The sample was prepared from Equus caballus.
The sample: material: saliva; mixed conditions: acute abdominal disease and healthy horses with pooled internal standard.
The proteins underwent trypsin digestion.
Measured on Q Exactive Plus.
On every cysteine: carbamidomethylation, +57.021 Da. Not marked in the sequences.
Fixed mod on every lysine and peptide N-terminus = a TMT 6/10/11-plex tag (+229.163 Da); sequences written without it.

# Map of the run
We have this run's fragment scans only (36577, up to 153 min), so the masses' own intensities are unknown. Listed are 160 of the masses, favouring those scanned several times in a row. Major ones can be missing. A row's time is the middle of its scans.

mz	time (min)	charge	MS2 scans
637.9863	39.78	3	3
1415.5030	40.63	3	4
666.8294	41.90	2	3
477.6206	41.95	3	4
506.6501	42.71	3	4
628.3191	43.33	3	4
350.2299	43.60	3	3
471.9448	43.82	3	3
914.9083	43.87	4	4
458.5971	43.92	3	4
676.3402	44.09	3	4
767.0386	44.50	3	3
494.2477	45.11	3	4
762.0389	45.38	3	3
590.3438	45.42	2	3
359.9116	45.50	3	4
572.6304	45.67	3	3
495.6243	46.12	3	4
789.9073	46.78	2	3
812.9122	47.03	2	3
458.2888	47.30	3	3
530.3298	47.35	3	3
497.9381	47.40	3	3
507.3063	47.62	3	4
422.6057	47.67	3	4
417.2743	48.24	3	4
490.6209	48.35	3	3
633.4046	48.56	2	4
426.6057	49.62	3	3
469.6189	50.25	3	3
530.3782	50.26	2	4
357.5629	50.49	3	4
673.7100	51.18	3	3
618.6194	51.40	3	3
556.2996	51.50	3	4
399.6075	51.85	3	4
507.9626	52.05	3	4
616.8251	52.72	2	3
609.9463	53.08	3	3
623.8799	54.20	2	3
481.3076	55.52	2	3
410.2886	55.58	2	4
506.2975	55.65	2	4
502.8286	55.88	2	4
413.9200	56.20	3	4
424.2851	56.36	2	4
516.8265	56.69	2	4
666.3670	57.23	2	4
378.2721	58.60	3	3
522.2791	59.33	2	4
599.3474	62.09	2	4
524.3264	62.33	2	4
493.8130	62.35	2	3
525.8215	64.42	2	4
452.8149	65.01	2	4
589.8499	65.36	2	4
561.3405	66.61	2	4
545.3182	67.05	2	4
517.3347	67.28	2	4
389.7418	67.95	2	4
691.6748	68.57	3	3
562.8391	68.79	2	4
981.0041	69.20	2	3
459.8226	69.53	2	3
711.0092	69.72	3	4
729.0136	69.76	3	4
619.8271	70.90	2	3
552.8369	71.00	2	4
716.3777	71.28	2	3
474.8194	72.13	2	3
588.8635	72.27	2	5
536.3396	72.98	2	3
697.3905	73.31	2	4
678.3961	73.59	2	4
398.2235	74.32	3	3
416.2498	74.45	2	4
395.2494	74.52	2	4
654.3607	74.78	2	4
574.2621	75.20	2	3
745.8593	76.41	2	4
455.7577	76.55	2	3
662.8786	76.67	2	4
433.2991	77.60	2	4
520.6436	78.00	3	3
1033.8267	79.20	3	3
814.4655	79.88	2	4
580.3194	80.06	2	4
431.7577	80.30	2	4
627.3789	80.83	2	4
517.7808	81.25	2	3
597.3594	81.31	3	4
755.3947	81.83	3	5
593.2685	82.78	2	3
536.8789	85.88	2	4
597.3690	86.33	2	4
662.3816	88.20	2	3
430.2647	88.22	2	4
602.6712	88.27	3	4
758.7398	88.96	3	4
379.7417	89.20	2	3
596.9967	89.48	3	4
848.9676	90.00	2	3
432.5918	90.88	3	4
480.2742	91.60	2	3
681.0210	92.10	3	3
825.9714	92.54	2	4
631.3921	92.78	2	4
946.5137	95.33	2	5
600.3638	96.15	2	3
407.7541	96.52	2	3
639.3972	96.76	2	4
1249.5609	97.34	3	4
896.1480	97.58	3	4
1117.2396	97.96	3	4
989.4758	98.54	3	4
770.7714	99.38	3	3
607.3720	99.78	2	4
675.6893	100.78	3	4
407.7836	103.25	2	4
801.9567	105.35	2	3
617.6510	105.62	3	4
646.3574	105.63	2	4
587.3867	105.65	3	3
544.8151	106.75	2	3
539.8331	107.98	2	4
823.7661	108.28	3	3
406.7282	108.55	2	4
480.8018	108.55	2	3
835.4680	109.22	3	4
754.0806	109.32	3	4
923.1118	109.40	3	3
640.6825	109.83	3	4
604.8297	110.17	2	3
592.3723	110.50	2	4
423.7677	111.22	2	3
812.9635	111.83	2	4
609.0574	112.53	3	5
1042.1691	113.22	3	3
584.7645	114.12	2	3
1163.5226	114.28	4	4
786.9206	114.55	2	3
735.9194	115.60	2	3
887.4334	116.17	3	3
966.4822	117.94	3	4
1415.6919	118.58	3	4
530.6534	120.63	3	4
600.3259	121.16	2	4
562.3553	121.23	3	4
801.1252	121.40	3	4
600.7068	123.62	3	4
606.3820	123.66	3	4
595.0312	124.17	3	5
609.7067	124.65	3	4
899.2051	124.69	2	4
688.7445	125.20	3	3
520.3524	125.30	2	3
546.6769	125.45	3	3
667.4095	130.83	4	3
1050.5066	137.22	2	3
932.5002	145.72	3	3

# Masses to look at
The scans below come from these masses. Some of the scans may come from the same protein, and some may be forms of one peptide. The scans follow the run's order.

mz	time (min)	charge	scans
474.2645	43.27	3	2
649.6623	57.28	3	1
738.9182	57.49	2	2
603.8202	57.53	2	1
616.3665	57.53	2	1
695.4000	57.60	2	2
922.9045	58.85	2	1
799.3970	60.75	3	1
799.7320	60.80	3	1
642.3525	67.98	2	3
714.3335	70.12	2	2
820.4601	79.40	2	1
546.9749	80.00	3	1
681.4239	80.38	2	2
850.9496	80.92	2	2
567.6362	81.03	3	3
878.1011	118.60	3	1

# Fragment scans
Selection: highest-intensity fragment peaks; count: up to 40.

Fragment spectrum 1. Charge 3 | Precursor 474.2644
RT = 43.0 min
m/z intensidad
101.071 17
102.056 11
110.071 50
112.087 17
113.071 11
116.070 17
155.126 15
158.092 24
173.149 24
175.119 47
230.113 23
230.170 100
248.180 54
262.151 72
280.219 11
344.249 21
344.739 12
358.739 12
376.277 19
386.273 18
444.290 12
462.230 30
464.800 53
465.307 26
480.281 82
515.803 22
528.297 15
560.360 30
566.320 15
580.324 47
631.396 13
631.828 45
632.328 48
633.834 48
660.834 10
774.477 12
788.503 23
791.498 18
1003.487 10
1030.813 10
Best hit: KEAGDAESR
Confidence: 0.99
Other possibilities: -
Marked peaks: 102.056: imm. E; 112.087: imm. R-NH3; 158.092: y1-NH3; 175.119: y1; 230.170: intact tag; 262.151: y2; 358.739: b2²⁺; 462.230: y4; 480.281: b5²⁺; 515.803: b6²⁺; 580.324: b7²⁺

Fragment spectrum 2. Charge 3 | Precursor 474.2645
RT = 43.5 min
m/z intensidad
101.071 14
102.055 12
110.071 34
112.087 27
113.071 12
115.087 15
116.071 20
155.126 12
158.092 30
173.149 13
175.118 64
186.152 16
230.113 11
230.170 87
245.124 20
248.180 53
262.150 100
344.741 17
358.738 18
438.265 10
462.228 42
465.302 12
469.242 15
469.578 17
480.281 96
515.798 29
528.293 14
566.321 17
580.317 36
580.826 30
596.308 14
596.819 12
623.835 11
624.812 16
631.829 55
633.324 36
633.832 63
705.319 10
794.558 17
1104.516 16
Same precursor as scan 1. Recurring here: scan 1's b2²⁺, b5²⁺, b6²⁺, b7²⁺, y1, y2 and y4.
Best hit: KEAGDAESR
Confidence: 0.99
Other possibilities: -
Marked peaks: 102.055: imm. E; 112.087: imm. R-NH3; 158.092: y1-NH3; 175.118: y1; 230.170: intact tag; 245.124: y2-NH3; 262.150: y2; 358.738: b2²⁺; 462.228: y4; 480.281: b5²⁺; 515.798: b6²⁺; 580.317: b7²⁺; 623.835: b8²⁺; 705.319: y7

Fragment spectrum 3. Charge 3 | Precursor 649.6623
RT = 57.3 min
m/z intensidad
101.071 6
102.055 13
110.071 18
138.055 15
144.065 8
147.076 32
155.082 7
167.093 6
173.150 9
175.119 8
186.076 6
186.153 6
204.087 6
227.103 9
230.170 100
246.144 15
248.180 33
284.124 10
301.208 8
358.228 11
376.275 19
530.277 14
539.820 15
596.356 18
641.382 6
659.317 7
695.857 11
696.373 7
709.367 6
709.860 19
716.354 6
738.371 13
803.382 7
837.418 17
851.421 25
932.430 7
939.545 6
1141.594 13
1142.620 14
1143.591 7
Best hit: GNEEGSEEKGPEVQ
Confidence: 0.99
Other possibilities: -
Marked peaks: 101.071: imm. Q; 102.055: imm. E; 147.076: y1; 230.170: intact tag; 246.144: y2; 284.124: internal GPE; 530.277: b3; 641.382: internal EKGP; 659.317: b4; 709.860: b9²⁺; 738.371: b10²⁺; 803.382: b6; 851.421: b12²⁺; 932.430: b7

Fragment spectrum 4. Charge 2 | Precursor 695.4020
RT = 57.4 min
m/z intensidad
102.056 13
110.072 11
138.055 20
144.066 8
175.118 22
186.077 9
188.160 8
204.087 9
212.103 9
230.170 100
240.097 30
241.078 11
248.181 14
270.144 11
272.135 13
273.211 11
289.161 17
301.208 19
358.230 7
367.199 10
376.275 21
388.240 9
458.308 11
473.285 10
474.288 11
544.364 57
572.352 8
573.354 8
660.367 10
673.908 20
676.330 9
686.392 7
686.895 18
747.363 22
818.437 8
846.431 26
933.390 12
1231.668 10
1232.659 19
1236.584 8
Best hit: ASQCAVPAK
Confidence: 0.99
Other possibilities: -
Marked peaks: 230.170: intact tag; 273.211: a1; 301.208: b1; 376.275: y1; 388.240: b2; 544.364: y3; 676.330: b4; 686.392: p-H2O²⁺; 747.363: b5; 818.437: a6; 846.431: b6

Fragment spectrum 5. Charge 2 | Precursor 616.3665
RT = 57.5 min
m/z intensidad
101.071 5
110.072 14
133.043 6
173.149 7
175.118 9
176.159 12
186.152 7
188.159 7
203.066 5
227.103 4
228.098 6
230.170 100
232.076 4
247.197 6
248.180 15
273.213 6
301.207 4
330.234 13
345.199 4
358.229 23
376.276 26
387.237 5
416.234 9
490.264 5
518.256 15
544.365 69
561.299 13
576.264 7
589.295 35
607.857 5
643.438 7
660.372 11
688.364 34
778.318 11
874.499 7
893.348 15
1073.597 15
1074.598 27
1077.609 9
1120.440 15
Compared with scan 4, the neutral mass is about 158.07 Da lighter. Recurring here: that scan's y1 and y3. Moved by the same mass: that scan's b4 to 518.256 (b2 here), b5 to 589.295 (b3 here), b6 to 688.364 (b4 here).
Best hit: QCAVPAK
Confidence: 0.95
Other possibilities: -
Marked peaks: 101.071: imm. Q; 133.043: imm. C(cam); 230.170: intact tag; 232.076: internal CA; 330.234: a1; 358.229: b1; 376.276: y1; 490.264: a2; 518.256: b2; 544.365: y3; 561.299: a3; 589.295: b3; 607.857: p-NH3²⁺; 643.438: y4; 660.372: a4; 688.364: b4; 874.499: y6

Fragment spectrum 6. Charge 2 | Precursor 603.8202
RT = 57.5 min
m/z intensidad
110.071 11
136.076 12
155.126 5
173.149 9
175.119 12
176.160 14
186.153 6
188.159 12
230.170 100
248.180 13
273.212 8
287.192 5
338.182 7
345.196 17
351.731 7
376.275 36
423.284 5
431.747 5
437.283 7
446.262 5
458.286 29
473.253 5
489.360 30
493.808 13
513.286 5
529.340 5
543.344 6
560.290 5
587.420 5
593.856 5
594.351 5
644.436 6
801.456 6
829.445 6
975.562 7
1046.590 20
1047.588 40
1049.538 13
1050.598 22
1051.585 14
Best hit: GPEVQEYR
Confidence: 0.55
Other possibilities: -
Marked peaks: 136.076: imm. Y; 175.119: y1; 230.170: intact tag; 287.192: b1; 338.182: y2; 513.286: b3; 594.351: b4-H2O

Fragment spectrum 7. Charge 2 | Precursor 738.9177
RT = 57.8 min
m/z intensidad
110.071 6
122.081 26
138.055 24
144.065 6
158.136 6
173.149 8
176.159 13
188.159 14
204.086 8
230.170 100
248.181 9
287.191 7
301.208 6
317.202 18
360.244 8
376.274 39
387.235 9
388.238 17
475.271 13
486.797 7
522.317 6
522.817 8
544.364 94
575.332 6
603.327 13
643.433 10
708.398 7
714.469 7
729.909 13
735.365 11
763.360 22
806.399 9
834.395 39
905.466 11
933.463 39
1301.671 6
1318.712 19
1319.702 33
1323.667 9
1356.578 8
Compared with scan 4, this peptide measures about 87.03 Da heavier. Shared peaks include scan 4's y1 and y3. Moved by the same mass: scan 4's b1 to 388.238 (b2 here), b2 to 475.271 (b3 here), b4 to 763.360 (b5 here), b5 to 834.395 (b6 here), b6 to 933.463 (b7 here).
Best hit: SASQCAVPAK
Confidence: 0.99
Other possibilities: -
Marked peaks: 230.170: intact tag; 317.202: b1; 360.244: a2; 376.274: y1; 388.238: b2; 475.271: b3; 544.364: y3; 575.332: a4; 603.327: b4; 643.433: y4; 714.469: y5; 729.909: p-H2O²⁺; 735.365: a5; 763.360: b5; 806.399: a6; 834.395: b6; 905.466: a7; 933.463: b7

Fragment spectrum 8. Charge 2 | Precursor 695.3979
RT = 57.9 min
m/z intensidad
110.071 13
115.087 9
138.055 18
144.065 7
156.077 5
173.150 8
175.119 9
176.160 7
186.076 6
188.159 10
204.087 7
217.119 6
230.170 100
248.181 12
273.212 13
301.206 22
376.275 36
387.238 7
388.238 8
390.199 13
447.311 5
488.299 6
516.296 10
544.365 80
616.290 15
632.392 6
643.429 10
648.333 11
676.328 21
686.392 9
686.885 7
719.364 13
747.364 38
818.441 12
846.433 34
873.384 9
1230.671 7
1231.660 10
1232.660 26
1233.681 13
The same precursor as scan 4. Recurring here: that scan's b1, b2, b4, b5, b6, y1 and y3.
Best hit: ASQCAVPAK
Confidence: 0.99
Other possibilities: -
Marked peaks: 230.170: intact tag; 273.212: a1; 301.206: b1; 376.275: y1; 388.238: b2; 447.311: y2; 488.299: a3; 516.296: b3; 544.365: y3; 643.429: y4; 648.333: a4; 676.328: b4; 686.392: p-H2O²⁺; 686.885: p-NH3²⁺; 747.364: b5; 818.441: a6; 846.433: b6

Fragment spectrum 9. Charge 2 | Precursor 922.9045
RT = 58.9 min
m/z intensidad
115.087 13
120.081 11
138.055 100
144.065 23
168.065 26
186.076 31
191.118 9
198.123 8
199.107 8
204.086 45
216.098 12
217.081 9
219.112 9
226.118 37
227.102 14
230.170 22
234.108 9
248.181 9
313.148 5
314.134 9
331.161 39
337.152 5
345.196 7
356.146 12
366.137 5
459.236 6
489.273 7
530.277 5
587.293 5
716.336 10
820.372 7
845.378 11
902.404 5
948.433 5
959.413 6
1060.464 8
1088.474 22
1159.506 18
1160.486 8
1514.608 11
Best hit: DNAGEEGGEAPEEPQS
Confidence: 0.99
Other possibilities: -
Marked peaks: 216.098: y2-H2O; 217.081: y2-NH3; 230.170: intact tag; 234.108: y2; 313.148: y3-H2O; 314.134: y3-NH3; 331.161: y3; 345.196: b1; 356.146: internal PEE; 459.236: b2; 530.277: b3; 587.293: b4; 716.336: b5; 845.378: b6; 902.404: b7; 959.413: b8; 1088.474: b9; 1159.506: b10

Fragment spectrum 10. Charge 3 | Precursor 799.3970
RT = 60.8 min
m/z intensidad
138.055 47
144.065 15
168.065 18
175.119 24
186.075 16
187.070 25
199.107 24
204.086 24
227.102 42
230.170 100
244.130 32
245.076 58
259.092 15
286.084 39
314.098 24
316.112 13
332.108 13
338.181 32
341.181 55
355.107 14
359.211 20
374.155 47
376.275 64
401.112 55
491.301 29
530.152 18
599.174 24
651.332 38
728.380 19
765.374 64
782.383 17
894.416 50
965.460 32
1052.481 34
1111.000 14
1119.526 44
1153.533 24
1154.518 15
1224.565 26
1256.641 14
Best hit: GNEEGSEEKGPEVQEYR via the M+1 peak
Confidence: 0.45
Other possibilities: -
Marked peaks: 175.119: y1; 230.170: intact tag; 338.181: y2

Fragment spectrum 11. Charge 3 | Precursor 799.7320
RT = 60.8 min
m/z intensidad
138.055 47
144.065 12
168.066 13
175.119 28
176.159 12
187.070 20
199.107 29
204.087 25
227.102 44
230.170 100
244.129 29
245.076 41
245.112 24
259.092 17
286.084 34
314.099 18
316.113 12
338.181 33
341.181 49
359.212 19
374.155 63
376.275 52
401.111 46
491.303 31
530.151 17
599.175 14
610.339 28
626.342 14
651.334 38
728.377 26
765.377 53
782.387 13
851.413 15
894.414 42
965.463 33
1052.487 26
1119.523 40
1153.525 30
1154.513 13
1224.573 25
Best hit: GNEEGSEEKGPEVQEYR via the M+2 peak
Confidence: 0.50
Other possibilities: -
Marked peaks: 175.119: y1; 230.170: intact tag; 338.181: y2; 851.413: b12²⁺

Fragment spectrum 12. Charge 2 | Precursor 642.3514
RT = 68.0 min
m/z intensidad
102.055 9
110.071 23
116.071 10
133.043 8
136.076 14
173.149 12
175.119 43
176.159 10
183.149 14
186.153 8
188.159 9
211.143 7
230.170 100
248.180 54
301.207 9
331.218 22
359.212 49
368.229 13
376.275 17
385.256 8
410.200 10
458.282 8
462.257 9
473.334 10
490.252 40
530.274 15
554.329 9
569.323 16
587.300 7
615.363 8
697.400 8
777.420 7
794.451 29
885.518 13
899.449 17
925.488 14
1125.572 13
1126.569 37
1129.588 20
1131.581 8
Best hit: EMPPTNPIR
Confidence: 0.99
Other possibilities: -
Marked peaks: 102.055: imm. E; 175.119: y1; 230.170: intact tag; 331.218: a1; 359.212: b1; 368.229: y3-NH3; 385.256: y3; 410.200: internal PPTN; 462.257: a2; 490.252: b2; 587.300: b3; 697.400: y6; 777.420: y7-NH3; 794.451: y7; 899.449: b6; 925.488: y8

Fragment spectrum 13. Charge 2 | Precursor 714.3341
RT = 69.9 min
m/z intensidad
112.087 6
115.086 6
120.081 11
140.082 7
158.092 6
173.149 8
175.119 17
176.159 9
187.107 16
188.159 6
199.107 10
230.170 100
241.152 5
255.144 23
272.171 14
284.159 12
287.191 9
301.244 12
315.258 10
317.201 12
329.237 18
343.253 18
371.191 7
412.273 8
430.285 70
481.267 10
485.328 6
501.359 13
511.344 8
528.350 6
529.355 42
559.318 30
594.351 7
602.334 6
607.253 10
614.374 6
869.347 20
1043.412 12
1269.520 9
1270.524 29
Best hit: GCCFDSSIPR
Confidence: 0.99
Other possibilities: -
Marked peaks: 112.087: imm. R-NH3; 120.081: imm. F; 158.092: y1-NH3; 175.119: y1; 230.170: intact tag; 255.144: y2-NH3; 272.171: y2; 287.191: b1; 559.318: y5; 607.253: b3; 869.347: b5; 1043.412: b7

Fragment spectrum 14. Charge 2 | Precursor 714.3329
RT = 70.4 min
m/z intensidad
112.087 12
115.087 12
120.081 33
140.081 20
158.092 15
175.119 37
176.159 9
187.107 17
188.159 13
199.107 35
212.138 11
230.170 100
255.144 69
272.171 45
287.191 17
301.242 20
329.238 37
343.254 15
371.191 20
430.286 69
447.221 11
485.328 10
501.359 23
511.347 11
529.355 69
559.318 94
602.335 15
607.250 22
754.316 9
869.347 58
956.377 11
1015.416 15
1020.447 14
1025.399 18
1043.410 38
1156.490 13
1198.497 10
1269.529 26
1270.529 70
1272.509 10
Same precursor as scan 13. Shared peaks include scan 13's b1, b3, b5, b7, y1, y2 and y5.
Best hit: GCCFDSSIPR
Confidence: 0.99
Other possibilities: -
Marked peaks: 112.087: imm. R-NH3; 120.081: imm. F; 158.092: y1-NH3; 175.119: y1; 230.170: intact tag; 255.144: y2-NH3; 272.171: y2; 287.191: b1; 447.221: b2; 559.318: y5; 607.250: b3; 754.316: b4; 869.347: b5; 956.377: b6; 1015.416: a7; 1025.399: b7-H2O; 1043.410: b7; 1156.490: b8

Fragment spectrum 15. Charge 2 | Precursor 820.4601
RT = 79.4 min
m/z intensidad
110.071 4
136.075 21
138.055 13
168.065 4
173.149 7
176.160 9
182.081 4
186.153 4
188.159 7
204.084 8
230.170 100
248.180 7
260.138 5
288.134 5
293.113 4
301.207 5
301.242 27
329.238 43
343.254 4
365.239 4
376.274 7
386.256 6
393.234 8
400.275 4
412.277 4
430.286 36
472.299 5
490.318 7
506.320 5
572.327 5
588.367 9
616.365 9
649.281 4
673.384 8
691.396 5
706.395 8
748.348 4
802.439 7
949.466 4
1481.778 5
Best hit: YLAEVATGDNK via the M+1 peak
Confidence: 0.65
Other possibilities: -
Marked peaks: 136.075: imm. Y; 230.170: intact tag; 365.239: a1; 376.274: y1; 393.234: b1; 490.318: y2; 506.320: b2; 706.395: b4

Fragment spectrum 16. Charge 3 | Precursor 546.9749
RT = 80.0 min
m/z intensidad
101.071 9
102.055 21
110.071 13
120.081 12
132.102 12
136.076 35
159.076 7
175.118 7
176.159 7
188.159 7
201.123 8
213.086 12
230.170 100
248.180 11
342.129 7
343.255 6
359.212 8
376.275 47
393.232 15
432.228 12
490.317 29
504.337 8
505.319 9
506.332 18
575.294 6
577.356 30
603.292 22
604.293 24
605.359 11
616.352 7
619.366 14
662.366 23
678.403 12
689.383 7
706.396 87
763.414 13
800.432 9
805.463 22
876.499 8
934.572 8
Best hit: YLAEVATGDNK
Confidence: 0.99
Other possibilities: -
Marked peaks: 102.055: imm. E; 136.076: imm. Y; 159.076: internal TG; 230.170: intact tag; 376.275: y1; 393.232: b1; 490.317: y2; 577.356: b3; 662.366: y4; 678.403: a4; 706.396: b4; 763.414: y5; 805.463: b5; 876.499: b6

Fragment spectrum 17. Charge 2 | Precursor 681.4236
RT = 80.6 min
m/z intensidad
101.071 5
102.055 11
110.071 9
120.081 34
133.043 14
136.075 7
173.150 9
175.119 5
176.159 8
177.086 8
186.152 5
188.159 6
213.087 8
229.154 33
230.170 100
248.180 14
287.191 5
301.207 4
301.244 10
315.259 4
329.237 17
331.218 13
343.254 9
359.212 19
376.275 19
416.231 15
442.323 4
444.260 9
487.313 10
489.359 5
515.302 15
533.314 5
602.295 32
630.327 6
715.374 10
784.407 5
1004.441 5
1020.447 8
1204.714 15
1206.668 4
Best hit: VLSSIEQK
Confidence: 0.35
Other possibilities: -
Marked peaks: 101.071: imm. Q; 102.055: imm. E; 230.170: intact tag; 301.244: a1; 329.237: b1; 376.275: y1; 442.323: b2; 487.313: y2-NH3

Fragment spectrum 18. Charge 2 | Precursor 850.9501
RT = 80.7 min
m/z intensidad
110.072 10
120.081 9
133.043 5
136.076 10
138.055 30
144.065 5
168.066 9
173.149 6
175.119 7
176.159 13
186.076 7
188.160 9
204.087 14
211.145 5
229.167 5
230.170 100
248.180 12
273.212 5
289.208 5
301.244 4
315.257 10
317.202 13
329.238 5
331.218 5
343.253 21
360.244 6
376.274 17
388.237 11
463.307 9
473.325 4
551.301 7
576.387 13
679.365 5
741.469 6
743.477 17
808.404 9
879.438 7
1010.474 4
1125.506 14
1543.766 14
Best hit: SAYQEAMDISK
Confidence: 0.99
Other possibilities: -
Marked peaks: 136.076: imm. Y; 230.170: intact tag; 289.208: a1; 317.202: b1; 360.244: a2; 376.274: y1; 388.237: b2; 463.307: y2; 551.301: b3; 576.387: y3; 679.365: b4; 808.404: b5; 879.438: b6; 1010.474: b7; 1125.506: b8

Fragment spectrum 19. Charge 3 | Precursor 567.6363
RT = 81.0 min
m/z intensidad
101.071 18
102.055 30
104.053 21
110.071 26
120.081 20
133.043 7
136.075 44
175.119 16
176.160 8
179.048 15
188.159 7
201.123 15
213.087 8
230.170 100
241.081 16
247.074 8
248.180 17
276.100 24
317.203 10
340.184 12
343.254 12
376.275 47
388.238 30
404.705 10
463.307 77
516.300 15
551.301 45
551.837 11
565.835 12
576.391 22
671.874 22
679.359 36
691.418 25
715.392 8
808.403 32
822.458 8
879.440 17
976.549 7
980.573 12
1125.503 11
The same neutral mass as scan 18, in a different charge state and at about the same time. The peaks in common include scan 18's b3, b4, b5, b6, b8, y1, y2 and y3.
Best hit: SAYQEAMDISK
Confidence: 0.99
Other possibilities: -
Marked peaks: 101.071: imm. Q; 102.055: imm. E; 104.053: imm. M; 136.075: imm. Y; 201.123: internal IS; 230.170: intact tag; 247.074: internal MD; 317.203: b1; 376.275: y1; 388.238: b2; 463.307: y2; 551.301: b3; 576.391: y3; 679.359: b4; 691.418: y4; 808.403: b5; 822.458: y5; 879.440: b6; 1125.503: b8

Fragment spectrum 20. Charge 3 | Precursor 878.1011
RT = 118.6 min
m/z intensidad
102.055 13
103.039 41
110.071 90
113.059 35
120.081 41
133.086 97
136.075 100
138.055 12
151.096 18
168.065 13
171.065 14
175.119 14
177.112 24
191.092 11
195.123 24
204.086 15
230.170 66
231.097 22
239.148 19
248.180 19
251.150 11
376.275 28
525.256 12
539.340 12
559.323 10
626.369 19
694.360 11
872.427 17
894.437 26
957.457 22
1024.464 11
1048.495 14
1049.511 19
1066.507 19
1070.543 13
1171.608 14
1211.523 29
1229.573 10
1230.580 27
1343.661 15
Best hit: TTFDEAMADLHTLSEDSYK
Confidence: 0.99
Other possibilities: -
Marked peaks: 102.055: imm. E; 110.071: imm. H; 120.081: imm. F; 136.075: imm. Y; 230.170: intact tag; 251.150: internal LH; 376.275: y1; 539.340: y2; 626.369: y3; 694.360: b4; 872.427: p-NH3³⁺; 894.437: b6; 957.457: y6; 1070.543: y7; 1171.608: y8; 1211.523: b9

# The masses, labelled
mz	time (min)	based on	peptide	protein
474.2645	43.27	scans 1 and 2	KEAGDAESR	SFN
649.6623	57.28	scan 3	GNEEGSEEKGPEVQ	SFN
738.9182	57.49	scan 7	SASQCAVPAK	TFF3
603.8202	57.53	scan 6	GPEVQEYR (uncertain)	SFN, if the peptide is right
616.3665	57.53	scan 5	QCAVPAK	TFF3
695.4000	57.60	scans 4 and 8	ASQCAVPAK	TFF3
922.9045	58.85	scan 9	DNAGEEGGEAPEEPQS	SFN
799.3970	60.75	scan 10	GNEEGSEEKGPEVQEYR via the M+1 peak (only a guess)	SFN, if the peptide is right
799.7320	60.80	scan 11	GNEEGSEEKGPEVQEYR via the M+2 peak (uncertain)	SFN, if the peptide is right
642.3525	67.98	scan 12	EMPPTNPIR	SFN
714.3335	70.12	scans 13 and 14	GCCFDSSIPR	TFF3
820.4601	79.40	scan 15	YLAEVATGDNK via the M+1 peak (uncertain)	SFN, if the peptide is right
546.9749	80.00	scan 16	YLAEVATGDNK	SFN
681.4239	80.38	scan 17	VLSSIEQK (only a guess)	SFN, if the peptide is right
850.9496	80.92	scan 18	SAYQEAMDISK	SFN
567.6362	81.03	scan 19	SAYQEAMDISK	SFN
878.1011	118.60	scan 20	TTFDEAMADLHTLSEDSYK	SFN

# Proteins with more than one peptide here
- Scans 1, 2, 3, 9, 12, 16, 18, 19 and 20: 7 peptides of Palmitoyltransferase (SFN, F7CIM1). These scans cover residues 307-320, 347-355, 368-378, 387-397, 399-407, 434-452 and 471-486 of its 486 residues. Scans 6, 10, 11, 15 and 17 may belong here too.
- Scans 4, 5, 7, 8, 13 and 14: 4 peptides of Trefoil factor 3 (TFF3, F7DVQ8). These scans cover residues 28-37 and 56-65 of its 80 residues.